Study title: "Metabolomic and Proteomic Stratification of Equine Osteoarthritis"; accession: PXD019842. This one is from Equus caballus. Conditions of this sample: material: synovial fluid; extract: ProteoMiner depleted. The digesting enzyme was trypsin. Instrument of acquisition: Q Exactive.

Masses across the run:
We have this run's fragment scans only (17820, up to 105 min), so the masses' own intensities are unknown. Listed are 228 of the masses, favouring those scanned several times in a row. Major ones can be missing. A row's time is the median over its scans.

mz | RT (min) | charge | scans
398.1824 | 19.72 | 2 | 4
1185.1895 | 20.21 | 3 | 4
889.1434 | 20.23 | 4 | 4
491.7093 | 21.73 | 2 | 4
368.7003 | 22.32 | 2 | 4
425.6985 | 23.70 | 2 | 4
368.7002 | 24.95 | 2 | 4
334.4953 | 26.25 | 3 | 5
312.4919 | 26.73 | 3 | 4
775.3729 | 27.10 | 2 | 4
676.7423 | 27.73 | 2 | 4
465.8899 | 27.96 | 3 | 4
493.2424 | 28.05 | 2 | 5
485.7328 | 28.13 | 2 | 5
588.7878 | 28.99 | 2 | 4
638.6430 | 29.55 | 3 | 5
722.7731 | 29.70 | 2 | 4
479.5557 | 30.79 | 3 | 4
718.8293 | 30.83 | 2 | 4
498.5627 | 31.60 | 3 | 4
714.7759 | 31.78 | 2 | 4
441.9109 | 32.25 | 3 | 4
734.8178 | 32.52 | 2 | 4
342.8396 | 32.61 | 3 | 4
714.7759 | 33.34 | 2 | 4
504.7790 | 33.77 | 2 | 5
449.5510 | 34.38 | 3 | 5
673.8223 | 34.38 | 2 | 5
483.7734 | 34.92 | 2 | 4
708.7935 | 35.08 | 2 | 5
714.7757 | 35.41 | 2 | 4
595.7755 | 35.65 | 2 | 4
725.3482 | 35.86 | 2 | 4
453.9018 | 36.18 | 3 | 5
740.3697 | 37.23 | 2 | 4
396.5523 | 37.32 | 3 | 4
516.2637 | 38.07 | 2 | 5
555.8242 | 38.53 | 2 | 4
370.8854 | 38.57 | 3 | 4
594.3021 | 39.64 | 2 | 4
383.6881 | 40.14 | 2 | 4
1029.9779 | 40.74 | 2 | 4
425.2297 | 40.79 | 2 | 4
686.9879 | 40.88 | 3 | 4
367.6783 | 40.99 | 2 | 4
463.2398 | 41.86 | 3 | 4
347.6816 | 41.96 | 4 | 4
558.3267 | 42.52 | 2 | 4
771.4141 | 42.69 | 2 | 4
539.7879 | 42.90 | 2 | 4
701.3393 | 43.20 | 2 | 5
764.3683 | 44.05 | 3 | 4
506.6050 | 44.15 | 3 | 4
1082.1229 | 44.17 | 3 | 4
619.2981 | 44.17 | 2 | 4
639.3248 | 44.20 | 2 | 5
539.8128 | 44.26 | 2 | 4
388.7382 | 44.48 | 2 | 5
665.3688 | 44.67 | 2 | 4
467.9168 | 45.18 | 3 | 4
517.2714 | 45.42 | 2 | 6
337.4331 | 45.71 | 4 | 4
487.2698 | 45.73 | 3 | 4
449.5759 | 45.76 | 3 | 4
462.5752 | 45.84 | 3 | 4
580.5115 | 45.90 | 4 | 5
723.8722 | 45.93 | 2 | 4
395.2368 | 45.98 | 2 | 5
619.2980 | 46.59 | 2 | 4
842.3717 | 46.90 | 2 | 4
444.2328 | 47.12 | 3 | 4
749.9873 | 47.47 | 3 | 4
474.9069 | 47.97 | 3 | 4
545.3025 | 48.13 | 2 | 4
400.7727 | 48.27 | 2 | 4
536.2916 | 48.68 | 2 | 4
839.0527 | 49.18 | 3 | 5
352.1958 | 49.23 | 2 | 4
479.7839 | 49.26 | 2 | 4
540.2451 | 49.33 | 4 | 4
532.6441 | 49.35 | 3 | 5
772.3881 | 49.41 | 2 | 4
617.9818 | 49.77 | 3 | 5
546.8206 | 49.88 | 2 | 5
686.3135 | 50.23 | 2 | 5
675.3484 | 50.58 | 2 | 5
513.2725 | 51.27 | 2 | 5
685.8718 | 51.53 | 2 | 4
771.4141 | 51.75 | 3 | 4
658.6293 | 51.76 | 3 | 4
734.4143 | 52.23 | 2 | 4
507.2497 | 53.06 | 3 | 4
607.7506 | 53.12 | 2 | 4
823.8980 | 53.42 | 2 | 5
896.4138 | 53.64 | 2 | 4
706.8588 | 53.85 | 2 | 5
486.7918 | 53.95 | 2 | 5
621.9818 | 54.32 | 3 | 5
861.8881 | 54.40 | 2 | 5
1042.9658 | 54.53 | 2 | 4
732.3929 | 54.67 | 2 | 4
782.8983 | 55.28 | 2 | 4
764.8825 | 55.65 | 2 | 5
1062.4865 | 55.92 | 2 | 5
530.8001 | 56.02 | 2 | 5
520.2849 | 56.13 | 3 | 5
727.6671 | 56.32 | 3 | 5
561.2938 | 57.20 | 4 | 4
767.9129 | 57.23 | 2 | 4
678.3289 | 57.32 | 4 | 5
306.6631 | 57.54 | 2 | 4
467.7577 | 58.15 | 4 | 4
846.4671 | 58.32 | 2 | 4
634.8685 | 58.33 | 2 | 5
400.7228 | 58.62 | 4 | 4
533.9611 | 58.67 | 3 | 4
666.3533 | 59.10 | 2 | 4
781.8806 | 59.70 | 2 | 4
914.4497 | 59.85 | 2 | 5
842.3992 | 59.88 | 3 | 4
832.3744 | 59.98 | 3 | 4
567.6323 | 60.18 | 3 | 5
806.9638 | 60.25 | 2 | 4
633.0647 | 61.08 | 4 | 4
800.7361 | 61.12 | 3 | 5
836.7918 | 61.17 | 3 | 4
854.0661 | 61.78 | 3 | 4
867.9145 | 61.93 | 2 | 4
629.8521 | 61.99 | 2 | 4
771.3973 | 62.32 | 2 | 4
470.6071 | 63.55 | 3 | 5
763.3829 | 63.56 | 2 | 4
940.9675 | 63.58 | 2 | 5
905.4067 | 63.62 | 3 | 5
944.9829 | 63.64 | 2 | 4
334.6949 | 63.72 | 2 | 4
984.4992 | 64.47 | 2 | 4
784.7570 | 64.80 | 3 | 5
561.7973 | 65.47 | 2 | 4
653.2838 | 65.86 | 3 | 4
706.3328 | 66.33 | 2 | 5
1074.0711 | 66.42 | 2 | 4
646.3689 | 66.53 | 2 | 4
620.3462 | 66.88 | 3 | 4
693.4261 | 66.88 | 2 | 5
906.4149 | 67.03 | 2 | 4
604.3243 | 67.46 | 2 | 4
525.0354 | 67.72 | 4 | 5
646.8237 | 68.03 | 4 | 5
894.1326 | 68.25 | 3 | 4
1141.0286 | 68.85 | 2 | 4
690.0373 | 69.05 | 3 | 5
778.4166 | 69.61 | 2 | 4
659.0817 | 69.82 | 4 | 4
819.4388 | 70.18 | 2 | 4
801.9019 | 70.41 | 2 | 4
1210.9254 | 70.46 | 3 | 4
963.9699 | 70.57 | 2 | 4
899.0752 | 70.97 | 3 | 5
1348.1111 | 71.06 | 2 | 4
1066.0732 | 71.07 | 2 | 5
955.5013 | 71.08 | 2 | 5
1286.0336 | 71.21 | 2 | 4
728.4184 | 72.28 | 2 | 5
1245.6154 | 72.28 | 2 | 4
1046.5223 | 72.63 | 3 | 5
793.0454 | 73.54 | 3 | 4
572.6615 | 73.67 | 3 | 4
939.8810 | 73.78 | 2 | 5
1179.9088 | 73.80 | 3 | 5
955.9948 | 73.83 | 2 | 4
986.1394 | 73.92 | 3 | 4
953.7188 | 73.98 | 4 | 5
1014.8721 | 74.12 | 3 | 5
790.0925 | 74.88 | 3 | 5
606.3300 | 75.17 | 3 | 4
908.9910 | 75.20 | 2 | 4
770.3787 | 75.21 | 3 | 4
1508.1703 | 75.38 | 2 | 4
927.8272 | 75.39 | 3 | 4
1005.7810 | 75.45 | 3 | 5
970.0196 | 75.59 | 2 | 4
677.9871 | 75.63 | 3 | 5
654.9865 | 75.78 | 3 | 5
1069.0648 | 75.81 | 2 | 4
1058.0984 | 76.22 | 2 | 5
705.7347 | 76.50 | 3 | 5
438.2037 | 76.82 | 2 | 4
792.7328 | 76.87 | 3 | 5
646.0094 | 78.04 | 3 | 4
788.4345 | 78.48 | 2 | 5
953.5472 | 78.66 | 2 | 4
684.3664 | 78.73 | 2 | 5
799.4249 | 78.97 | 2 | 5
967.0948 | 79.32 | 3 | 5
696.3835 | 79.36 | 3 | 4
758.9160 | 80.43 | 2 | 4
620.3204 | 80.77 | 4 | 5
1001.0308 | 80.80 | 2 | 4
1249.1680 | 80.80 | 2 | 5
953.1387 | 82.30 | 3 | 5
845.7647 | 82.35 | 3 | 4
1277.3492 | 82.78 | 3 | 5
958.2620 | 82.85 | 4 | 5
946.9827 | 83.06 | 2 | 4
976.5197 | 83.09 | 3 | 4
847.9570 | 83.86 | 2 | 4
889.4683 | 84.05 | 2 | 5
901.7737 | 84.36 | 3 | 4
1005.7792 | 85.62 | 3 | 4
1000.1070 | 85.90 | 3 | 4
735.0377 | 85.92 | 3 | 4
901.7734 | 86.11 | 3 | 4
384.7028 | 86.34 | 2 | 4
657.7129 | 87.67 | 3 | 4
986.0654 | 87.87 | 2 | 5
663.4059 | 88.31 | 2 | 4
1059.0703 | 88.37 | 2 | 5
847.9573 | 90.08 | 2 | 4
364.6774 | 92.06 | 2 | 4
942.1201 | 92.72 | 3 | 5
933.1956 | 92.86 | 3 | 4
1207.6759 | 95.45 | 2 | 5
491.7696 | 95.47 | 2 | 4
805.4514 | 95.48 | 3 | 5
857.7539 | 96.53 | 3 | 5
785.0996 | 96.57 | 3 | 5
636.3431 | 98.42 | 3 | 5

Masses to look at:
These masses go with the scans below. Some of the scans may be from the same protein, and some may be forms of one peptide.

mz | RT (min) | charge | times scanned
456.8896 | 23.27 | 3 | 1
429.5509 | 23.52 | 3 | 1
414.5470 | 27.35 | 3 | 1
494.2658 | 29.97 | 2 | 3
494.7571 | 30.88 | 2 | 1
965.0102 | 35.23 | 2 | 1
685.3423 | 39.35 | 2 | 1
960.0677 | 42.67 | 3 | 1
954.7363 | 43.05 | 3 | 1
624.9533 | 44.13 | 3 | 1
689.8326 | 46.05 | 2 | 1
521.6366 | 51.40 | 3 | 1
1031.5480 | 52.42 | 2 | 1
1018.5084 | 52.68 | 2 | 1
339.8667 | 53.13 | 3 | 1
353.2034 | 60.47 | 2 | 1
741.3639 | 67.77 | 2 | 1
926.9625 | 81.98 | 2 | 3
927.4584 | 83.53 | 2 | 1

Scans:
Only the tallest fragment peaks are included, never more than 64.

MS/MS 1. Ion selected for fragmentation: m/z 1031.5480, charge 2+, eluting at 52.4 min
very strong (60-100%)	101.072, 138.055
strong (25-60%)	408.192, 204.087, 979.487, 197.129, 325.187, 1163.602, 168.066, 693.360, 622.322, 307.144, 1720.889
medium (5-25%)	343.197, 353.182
Peak assignments: 101.072 imm Q; 408.192 y3; 979.487 y9; 197.129 b2-H2O; 325.187 b3-H2O; 1163.602 y11; 693.360 y6; 622.322 y5; 307.144 y2; 343.197 b3
Candidate: LTQPSSVSVALGQTATITC(cam)K
Certainty: fairly high, 90%
Protein: Immmunoglobulin lambda light chain variable region (IGL, A0A0A1E3V9)

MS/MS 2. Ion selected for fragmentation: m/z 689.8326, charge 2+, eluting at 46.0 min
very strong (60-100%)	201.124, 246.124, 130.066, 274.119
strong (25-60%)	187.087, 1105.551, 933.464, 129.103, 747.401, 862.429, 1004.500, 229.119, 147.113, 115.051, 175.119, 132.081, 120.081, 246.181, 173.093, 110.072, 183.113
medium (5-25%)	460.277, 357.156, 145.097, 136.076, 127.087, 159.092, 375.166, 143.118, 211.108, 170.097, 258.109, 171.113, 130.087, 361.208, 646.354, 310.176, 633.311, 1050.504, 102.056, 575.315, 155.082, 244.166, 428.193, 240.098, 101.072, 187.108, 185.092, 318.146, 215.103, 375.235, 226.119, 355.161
Peak assignments: 246.124 a2; 274.119 b2; 1105.551 y11; 933.464 y9; 747.401 y7; 862.429 y8; 1004.500 y10; 175.119 y1; 357.156 b3-H2O; 159.092 imm W; 375.166 b3; 258.109 internal AAD; 646.354 y6; 575.315 y5; 428.193 b4-H2O; 375.235 y3
Candidate: SWTAADTAAQ(deam)ISR
Certainty: high, 98%
Protein: Ig-like domain-containing protein (A0A3Q2HJE2)

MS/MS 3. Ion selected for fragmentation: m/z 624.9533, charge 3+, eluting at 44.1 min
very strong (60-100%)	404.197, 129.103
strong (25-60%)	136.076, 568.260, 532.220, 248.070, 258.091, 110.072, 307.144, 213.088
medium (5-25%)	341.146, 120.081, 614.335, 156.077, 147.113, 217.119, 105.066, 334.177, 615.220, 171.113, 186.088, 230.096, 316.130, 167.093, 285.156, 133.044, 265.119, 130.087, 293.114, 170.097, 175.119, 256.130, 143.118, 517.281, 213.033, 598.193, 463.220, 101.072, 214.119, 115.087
Peak assignments: 404.197 y3; 129.103 y1-H2O; 532.220 b5; 248.070 b2; 307.144 y2; 341.146 internal PDQ; 614.335 y5; 147.113 y1; 615.220 internal PDQC(cam)N; 285.156 internal VNA; 133.044 imm C(cam); 130.087 y1-NH3; 517.281 y4; 101.072 imm Q
Candidate: SC(cam)VNAIPDQC(cam)NPLPC(cam)K
Certainty: fairly high, 90%
Protein: Vitamin K-dependent protein S (PROS1, A0A3Q2HAN3)

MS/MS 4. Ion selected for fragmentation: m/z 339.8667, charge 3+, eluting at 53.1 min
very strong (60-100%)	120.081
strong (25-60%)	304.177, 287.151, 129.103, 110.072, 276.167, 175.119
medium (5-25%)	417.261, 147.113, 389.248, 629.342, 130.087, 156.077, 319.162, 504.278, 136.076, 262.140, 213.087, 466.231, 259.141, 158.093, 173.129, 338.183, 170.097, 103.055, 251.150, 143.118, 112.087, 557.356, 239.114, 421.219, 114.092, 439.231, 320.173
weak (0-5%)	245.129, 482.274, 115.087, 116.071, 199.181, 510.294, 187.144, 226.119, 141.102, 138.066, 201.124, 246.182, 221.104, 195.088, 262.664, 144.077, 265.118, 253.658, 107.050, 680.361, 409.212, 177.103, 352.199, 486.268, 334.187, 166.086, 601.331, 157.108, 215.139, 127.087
Peak assignments: 120.081 imm F; 304.177 b2; 287.151 b2-NH3; 276.167 y2; 175.119 y1; 417.261 b3; 389.248 y3; 629.342 b5; 504.278 y4; 213.087 internal PD; 259.141 y2-NH3; 158.093 y1-NH3; 112.087 imm R-NH3; 482.274 internal RLPD; 187.144 internal IT-CO; 144.077 b2-NH3²⁺; 486.268 y4-H2O; 334.187 prec-NH3³⁺; 601.331 y5; 157.108 y1-H2O; 215.139 internal IT
Candidate: FRLPDITR
Certainty: high, 99%
Protein: Vitamin K-dependent protein S (PROS1, A0A3Q2HAN3)
Another precursor seems to contribute: SLHTLFGDK, charge 3, m/z 339.85; its peaks: 147.113 y1; 201.124 b2; 262.140 y2; 319.162 y3; 338.183 b3; 439.231 b4; 466.231 y4; 680.361 y6

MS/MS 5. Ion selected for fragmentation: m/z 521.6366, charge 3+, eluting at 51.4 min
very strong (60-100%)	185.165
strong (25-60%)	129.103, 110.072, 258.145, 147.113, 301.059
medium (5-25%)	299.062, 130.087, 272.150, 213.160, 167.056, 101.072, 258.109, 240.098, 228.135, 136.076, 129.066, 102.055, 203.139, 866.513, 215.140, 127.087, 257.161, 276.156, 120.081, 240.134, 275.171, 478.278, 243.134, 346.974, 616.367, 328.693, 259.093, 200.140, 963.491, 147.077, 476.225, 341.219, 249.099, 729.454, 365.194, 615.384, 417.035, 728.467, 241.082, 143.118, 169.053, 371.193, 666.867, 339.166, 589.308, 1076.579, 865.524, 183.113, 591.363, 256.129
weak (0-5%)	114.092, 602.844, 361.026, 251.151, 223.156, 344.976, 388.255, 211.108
Peak assignments: 185.165 a2; 129.103 y1-H2O; 110.072 imm H; 258.145 y2-NH3; 147.113 y1; 130.087 y1-NH3; 213.160 b2; 101.072 imm Q; 102.055 imm E; 866.513 y7; 257.161 y2-H2O; 275.171 y2; 478.278 internal VQHI; 616.367 y5; 729.454 y6; 365.194 internal VQH; 371.193 internal IEQ; 666.867 y11-H2O²⁺; 602.844 y10-NH3²⁺; 388.255 y3
Candidate: VIEQVQHIN(deam)LLQK
Certainty: low, 40%
Next best: VIEQ(deam)VQHINLLQK, very low, 35%; VIEQVQ(deam)HINLLQK, very low, 20%
Protein: Fibrinogen alpha chain (FGA, A0A3Q2HTG2)

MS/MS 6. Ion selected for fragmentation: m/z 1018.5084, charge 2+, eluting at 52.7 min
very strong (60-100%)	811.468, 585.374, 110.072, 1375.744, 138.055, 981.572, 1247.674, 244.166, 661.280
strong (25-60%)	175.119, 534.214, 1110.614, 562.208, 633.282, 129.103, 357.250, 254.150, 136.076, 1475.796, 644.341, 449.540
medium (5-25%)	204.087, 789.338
Peak assignments: 811.468 y7; 585.374 y5; 110.072 imm H; 1375.744 y12; 981.572 y9; 1247.674 y11; 661.280 b5; 175.119 y1; 534.214 a4; 1110.614 y10; 562.208 b4; 633.282 a5; 136.076 imm Y; 789.338 b6
Candidate: YTC(cam)HVQHEGLPEPVTLR
Certainty: high, 99%
Protein: a variant or close relative of Ig-like domain-containing protein (A0A3Q2HJE2)

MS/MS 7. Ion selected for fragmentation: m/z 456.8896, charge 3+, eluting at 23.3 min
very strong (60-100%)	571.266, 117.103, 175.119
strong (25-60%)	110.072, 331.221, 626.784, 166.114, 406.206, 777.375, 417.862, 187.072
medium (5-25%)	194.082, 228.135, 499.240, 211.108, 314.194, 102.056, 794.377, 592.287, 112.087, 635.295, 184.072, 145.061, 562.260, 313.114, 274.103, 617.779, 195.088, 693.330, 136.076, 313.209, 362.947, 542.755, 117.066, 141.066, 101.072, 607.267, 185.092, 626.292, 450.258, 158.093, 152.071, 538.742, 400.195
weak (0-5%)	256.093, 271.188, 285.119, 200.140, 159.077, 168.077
Peak assignments: 571.266 y10²⁺; 175.119 y1; 331.221 y2; 626.784 y11-NH3²⁺; 166.114 y2²⁺; 406.206 y6²⁺; 187.072 internal GE; 228.135 b2; 499.240 y8²⁺; 211.108 b2-NH3; 314.194 y2-NH3; 102.056 imm E; 794.377 y6-NH3; 592.287 y4-NH3; 112.087 imm R-NH3; 635.295 y11²⁺; 145.061 internal GS; 562.260 y10-H2O²⁺; 274.103 internal SGE; 693.330 y5-NH3; 136.076 imm Y; 313.209 y2-H2O; 542.755 y9²⁺; 117.066 internal GS-CO; 101.072 imm Q; 626.292 y11-H2O²⁺; 158.093 y1-NH3; 256.093 internal SGE-H2O; 200.140 a2; 159.077 internal GE-CO
Candidate: VQGSGETTYDRR
Certainty: high, 99%
Protein: Apolipoprotein B (APOB, A0A3Q2HRX3)

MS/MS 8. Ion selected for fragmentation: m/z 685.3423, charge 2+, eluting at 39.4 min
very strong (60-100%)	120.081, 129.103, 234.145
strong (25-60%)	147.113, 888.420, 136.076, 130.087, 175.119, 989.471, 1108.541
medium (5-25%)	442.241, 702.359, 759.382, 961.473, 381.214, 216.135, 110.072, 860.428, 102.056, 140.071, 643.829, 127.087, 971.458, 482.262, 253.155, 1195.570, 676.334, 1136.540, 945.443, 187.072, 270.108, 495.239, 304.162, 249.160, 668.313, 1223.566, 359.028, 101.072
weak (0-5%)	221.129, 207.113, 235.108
Peak assignments: 120.081 imm F; 129.103 y1-H2O; 234.145 y2; 147.113 y1; 888.420 b7; 136.076 imm Y; 130.087 y1-NH3; 989.471 b8; 1108.541 a9; 442.241 b3; 702.359 b5; 759.382 b6; 961.473 a8; 381.214 y3; 216.135 y2-H2O; 860.428 a7; 102.056 imm E; 971.458 b8-H2O; 482.262 y4; 1195.570 y10-H2O; 676.334 prec-H2O²⁺; 1136.540 b9; 187.072 internal GE; 495.239 b8²⁺; 1223.566 b10; 207.113 internal FS-CO; 235.108 internal FS
Candidate: RVE(cam)PYGETFSK
Certainty: very low, 35%
Next best: (cam)-RVEPYGETFSK, very low, 30%
Protein: Apolipoprotein A-IV (APOA4, A0A5F5PEE6), if the peptide is right

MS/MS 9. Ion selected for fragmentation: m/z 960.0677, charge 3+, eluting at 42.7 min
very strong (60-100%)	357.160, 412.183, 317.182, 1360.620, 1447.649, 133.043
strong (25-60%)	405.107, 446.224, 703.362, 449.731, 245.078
Peak assignments: 357.160 internal C(cam)PV; 412.183 internal PEGQ; 317.182 y3; 1360.620 y13; 1447.649 y14; 133.043 imm C(cam); 405.107 b3; 446.224 y4; 703.362 y7; 245.078 b2
Candidate: DEC(cam)C(cam)PVC(cam)PEGQVSPTDDQTTGVEGP(ox)K
Certainty: low, 40%
Protein: Collagen type I alpha 1 chain (COL1A1, A0A9L0RB71), if the peptide is right

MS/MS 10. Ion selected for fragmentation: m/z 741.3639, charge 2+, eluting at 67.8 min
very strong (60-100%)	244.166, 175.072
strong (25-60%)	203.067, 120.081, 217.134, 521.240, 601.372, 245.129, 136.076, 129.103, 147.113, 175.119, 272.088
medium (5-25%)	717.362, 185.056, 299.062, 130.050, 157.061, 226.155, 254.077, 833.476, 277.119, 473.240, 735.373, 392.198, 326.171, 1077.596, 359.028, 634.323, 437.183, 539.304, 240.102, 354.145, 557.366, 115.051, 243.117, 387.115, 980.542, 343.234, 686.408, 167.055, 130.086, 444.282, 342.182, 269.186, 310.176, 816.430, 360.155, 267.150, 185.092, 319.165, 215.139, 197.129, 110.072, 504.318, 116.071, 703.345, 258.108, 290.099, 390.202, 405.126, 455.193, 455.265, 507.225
Peak assignments: 244.166 y2; 175.072 a2; 203.067 b2; 120.081 imm F; 217.134 internal PF-CO; 521.240 internal PFFE; 245.129 internal PF; 129.103 y1-H2O; 147.113 y1; 272.088 b3-H2O; 185.056 b2-H2O; 226.155 y2-H2O; 833.476 y7; 277.119 internal FE; 735.373 internal PFFEIT; 392.198 internal PFF; 1077.596 y9; 634.323 internal PFFEI; 539.304 y9²⁺; 557.366 y5; 387.115 b4-H2O; 980.542 y8; 343.234 y3; 686.408 y6; 130.086 y1-NH3; 444.282 y4; 360.155 internal DPF; 215.139 internal IT; 197.129 internal VP; 290.099 b3; 390.202 internal FEI; 405.126 b4; 507.225 internal DPFF
Candidate: DSSDPFFEITVPK
Certainty: high, 99%
Protein: Apolipoprotein B (APOB, A0A3Q2HRX3)

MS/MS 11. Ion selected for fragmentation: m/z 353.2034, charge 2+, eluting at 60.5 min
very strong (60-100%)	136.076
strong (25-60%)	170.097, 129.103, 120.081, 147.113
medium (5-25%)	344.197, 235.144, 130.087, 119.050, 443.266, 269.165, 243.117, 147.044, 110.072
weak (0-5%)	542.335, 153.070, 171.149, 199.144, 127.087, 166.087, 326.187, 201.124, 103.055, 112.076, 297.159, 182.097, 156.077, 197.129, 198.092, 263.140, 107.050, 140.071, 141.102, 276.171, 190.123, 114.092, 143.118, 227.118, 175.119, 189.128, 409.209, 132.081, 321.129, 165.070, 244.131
Peak assignments: none
Candidate: not identified

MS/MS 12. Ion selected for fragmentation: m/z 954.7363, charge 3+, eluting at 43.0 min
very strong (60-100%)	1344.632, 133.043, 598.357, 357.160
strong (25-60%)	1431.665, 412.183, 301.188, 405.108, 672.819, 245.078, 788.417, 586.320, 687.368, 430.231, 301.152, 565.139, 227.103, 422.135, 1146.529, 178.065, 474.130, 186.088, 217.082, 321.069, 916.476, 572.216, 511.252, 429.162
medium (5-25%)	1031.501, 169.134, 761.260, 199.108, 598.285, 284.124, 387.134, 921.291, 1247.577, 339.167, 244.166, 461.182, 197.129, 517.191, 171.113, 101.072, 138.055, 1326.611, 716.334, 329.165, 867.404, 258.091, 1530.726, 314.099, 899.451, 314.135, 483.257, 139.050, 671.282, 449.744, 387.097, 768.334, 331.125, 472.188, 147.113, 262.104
Peak assignments: 1344.632 y13; 133.043 imm C(cam); 357.160 internal C(cam)PV; 1431.665 y14; 412.183 internal PEGQ; 301.188 y3; 405.108 b3; 672.819 y13²⁺; 245.078 b2; 788.417 y8; 586.320 y6; 687.368 y7; 430.231 y4; 565.139 b4; 227.103 internal PE; 1146.529 y11; 186.088 internal GQ; 217.082 a2; 321.069 internal C(cam)C(cam); 916.476 y9; 511.252 internal PEGQV; 429.162 internal PTDD; 1031.501 y10; 169.134 internal PV-CO; 761.260 b6; 199.108 internal PT; 598.285 internal PEGQVS; 284.124 internal PEG; 387.134 internal C(cam)PE; 921.291 b7; 1247.577 y12; 244.166 y2; 197.129 internal PV; 517.191 internal C(cam)C(cam)PV; 171.113 internal PT-CO; 101.072 imm Q; 1326.611 y13-H2O; 716.334 y14²⁺; 258.091 internal C(cam)P; 1530.726 y15; 899.451 y9-NH3; 314.135 internal PTD; 387.097 b3-H2O; 147.113 y1
Candidate: DEC(cam)C(cam)PVC(cam)PEGQVSPTDDQTTGVEGPK
Certainty: high, 99%
Protein: Collagen type I alpha 1 chain (COL1A1, A0A9L0RB71)

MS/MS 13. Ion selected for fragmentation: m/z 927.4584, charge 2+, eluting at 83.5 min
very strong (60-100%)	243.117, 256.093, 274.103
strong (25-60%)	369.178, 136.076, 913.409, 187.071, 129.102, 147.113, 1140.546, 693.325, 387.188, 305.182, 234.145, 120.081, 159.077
Peak assignments: 256.093 b3-H2O; 274.103 b3; 369.178 b4-H2O; 136.076 imm Y; 913.409 y8; 187.071 b2; 129.102 y1-H2O; 147.113 y1; 1140.546 y10; 693.325 y6; 387.188 b4; 305.182 y3; 234.145 y2; 159.077 a2
Candidate: DASLLDVVQGYMQQ(deam)ASK
Certainty: low, 55%
Next best: DASLLDVVQGYMQ(deam)QASK, low, 40%
Protein: Apolipoprotein C-III (APOC3, P0DN28)

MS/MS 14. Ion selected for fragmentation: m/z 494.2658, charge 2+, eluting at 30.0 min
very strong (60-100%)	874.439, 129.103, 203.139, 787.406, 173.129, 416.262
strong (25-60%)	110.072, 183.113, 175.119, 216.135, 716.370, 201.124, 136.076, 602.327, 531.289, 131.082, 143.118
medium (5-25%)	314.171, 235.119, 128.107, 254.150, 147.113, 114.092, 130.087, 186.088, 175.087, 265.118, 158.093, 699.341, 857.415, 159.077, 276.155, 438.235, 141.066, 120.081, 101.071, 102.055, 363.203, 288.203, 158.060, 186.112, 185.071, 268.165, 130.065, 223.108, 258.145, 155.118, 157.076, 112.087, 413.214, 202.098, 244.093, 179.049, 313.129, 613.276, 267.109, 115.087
Peak assignments: none
Candidate: no reliable match

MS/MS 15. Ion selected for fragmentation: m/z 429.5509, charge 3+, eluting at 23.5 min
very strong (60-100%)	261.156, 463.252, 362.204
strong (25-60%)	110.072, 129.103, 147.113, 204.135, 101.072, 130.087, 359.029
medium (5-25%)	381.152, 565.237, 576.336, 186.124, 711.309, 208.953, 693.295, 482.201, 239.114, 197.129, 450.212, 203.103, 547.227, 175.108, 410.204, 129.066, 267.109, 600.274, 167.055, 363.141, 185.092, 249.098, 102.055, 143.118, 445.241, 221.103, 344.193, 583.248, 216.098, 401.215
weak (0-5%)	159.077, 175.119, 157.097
Peak assignments: 261.156 y3; 463.252 y5; 362.204 y4; 110.072 imm H; 129.103 y1-H2O; 147.113 y1; 204.135 y2; 101.072 imm Q; 130.087 y1-NH3; 381.152 b3; 565.237 b5-H2O; 576.336 y6; 186.124 y2-H2O; 711.309 b6; 693.295 b6-H2O; 482.201 b4; 239.114 internal HT; 203.103 internal TT; 175.108 internal TT-CO; 267.109 internal EH; 363.141 b3-H2O; 185.092 internal TT-H2O; 249.098 internal EH-H2O; 102.055 imm E; 445.241 y5-H2O; 221.103 internal HT-H2O; 344.193 y4-H2O; 583.248 b5; 216.098 a2; 159.077 internal TG
Candidate: NEHTTQITTGGK
Certainty: high, 99%
Protein: Vitamin K-dependent protein S (PROS1, A0A3Q2HAN3)

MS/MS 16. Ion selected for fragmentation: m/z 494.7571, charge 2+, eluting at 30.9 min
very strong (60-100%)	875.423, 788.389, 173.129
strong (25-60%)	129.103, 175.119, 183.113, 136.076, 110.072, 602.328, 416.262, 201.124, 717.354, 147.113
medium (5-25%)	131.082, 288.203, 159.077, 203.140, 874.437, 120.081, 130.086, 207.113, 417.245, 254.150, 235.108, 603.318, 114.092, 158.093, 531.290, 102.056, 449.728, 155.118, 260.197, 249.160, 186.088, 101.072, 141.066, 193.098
Peak assignments: 875.423 y8; 788.389 y7; 173.129 a2; 175.119 y1; 183.113 b2-H2O; 201.124 b2; 717.354 y6; 131.082 internal SA-CO; 288.203 y2; 159.077 internal SA; 417.245 y3; 254.150 b3-H2O; 158.093 y1-NH3; 102.056 imm E; 186.088 internal AN; 141.066 internal SA-H2O
Candidate: ISANADELR
Certainty: high, 99%
Protein: Apolipoprotein A-IV (APOA4, A0A5F5PEE6)

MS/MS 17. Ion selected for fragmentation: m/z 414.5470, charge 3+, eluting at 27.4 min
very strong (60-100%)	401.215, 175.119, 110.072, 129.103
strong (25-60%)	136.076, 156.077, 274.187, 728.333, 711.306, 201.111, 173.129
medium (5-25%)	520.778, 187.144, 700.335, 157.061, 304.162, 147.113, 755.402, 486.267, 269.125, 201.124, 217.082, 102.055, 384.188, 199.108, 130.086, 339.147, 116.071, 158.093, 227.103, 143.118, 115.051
Peak assignments: 401.215 y3; 175.119 y1; 728.333 b7; 711.306 b7-NH3; 201.111 y3²⁺; 520.778 y9²⁺; 700.335 a7; 304.162 y2; 755.402 y7; 102.055 imm E; 384.188 y3-NH3; 158.093 y1-NH3
Candidate: SNERPSGIPER
Certainty: high, 99%
Protein: Immmunoglobulin lambda light chain variable region (IGL, A0A0A1E3V9)

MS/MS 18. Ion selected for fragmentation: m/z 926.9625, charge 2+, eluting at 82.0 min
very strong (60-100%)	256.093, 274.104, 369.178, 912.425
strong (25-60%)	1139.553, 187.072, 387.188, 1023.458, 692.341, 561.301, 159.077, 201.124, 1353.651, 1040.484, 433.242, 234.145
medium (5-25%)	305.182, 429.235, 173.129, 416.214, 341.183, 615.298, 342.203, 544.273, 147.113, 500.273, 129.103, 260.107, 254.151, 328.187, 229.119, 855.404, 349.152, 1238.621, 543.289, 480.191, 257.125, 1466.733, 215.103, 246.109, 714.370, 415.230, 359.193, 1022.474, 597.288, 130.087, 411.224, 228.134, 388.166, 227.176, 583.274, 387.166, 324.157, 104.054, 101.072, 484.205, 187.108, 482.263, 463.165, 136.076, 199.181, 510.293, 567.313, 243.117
Peak assignments: 256.093 b3-H2O; 274.104 b3; 369.178 b4-H2O; 912.425 y8; 1139.553 y10; 187.072 b2; 387.188 b4; 1023.458 y9-NH3; 692.341 y6; 561.301 y5; 159.077 a2; 201.124 internal SL; 1353.651 y12; 1040.484 y9; 433.242 y4; 234.145 y2; 305.182 y3; 429.235 internal SLLD; 173.129 internal SL-CO; 416.214 y4-NH3; 615.298 b6; 342.203 internal LLD; 544.273 y5-NH3; 147.113 y1; 500.273 b5; 129.103 y1-H2O; 260.107 internal MQ; 328.187 internal LDV; 229.119 internal LD; 855.404 y7; 349.152 internal QGY; 1238.621 y11; 543.289 y5-H2O; 480.191 internal QGYM; 257.125 internal QQ; 1466.733 y13; 215.103 internal DV; 246.109 a3; 714.370 b7; 415.230 y4-H2O; 359.193 a4; 1022.474 y9-H2O; 597.288 b6-H2O; 130.087 y1-NH3; 228.134 internal VQ; 388.166 internal MQQ; 227.176 internal LL; 104.054 imm M; 101.072 imm Q; 187.108 internal DV-CO; 482.263 b5-H2O; 136.076 imm Y; 199.181 internal LL-CO
Candidate: DASLLDVVQGYMQQASK
Certainty: high, 99%
Protein: Apolipoprotein C-III (APOC3, P0DN28)

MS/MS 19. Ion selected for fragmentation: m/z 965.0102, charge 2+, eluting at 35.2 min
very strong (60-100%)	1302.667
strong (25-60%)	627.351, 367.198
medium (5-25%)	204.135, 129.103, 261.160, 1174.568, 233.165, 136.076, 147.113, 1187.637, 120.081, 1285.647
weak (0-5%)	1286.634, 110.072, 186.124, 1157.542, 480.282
Peak assignments: 1302.667 b12; 627.351 y5; 129.103 y1-H2O; 147.113 y1; 1187.637 b11; 120.081 imm F; 1285.647 b12-NH3; 186.124 b2; 480.282 y4
Candidate: KGDAFVLDIDLDFFSVK
Certainty: fairly high, 90%
Protein: Chromosome 21 C5orf22 homolog (C21H5orf22, F6ZX30)

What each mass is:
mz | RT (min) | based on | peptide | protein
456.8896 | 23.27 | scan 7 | VQGSGETTYDRR | APOB
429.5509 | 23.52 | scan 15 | NEHTTQITTGGK | PROS1
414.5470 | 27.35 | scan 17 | SNERPSGIPER | IGL
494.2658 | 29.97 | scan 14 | unknown | -
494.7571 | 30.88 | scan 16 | ISANADELR | APOA4
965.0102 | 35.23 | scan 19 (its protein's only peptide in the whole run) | KGDAFVLDIDLDFFSVK | C21H5orf22 (rests on one peptide)
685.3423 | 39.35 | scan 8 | RVE(cam)PYGETFSK (only a guess) | APOA4, if the peptide is right
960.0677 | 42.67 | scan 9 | DEC(cam)C(cam)PVC(cam)PEGQVSPTDDQTTGVEGP(ox)K (only a guess) | COL1A1, if the peptide is right
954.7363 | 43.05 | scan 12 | DEC(cam)C(cam)PVC(cam)PEGQVSPTDDQTTGVEGPK | COL1A1
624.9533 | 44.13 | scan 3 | SC(cam)VNAIPDQC(cam)NPLPC(cam)K | PROS1
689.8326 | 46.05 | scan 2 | SWTAADTAAQ(deam)ISR | Ig-like domain-containing protein (A0A3Q2HJE2)
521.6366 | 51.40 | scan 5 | VIEQVQHIN(deam)LLQK (site uncertain) | FGA
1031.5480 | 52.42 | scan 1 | LTQPSSVSVALGQTATITC(cam)K | IGL
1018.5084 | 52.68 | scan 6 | YTC(cam)HVQHEGLPEPVTLR | a variant or close relative of Ig-like domain-containing protein (A0A3Q2HJE2)
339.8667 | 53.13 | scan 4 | FRLPDITR | PROS1
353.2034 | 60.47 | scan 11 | unknown | -
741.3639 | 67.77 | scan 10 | DSSDPFFEITVPK | APOB
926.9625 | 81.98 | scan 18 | DASLLDVVQGYMQQASK | APOC3
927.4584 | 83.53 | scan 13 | DASLLDVVQGYMQQ(deam)ASK (site uncertain) | APOC3

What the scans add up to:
- Scans 1 and 17: 2 peptides of Immmunoglobulin lambda light chain variable region (IGL, A0A0A1E3V9). These scans cover residues 23-42 and 69-79 of its 223 residues.
- Scans 2 and 6: 2 peptides of Ig-like domain-containing protein (A0A3Q2HJE2) or of its close relatives.
- Scans 3, 4 and 15: 3 peptides of Vitamin K-dependent protein S (PROS1, A0A3Q2HAN3). These scans cover residues 349-364, 552-559 and 602-613 of its 912 residues.
- Scans 7 and 10: 2 peptides of Apolipoprotein B (APOB, A0A3Q2HRX3). These scans cover residues 1399-1410 and 3797-3809 of its 4562 residues.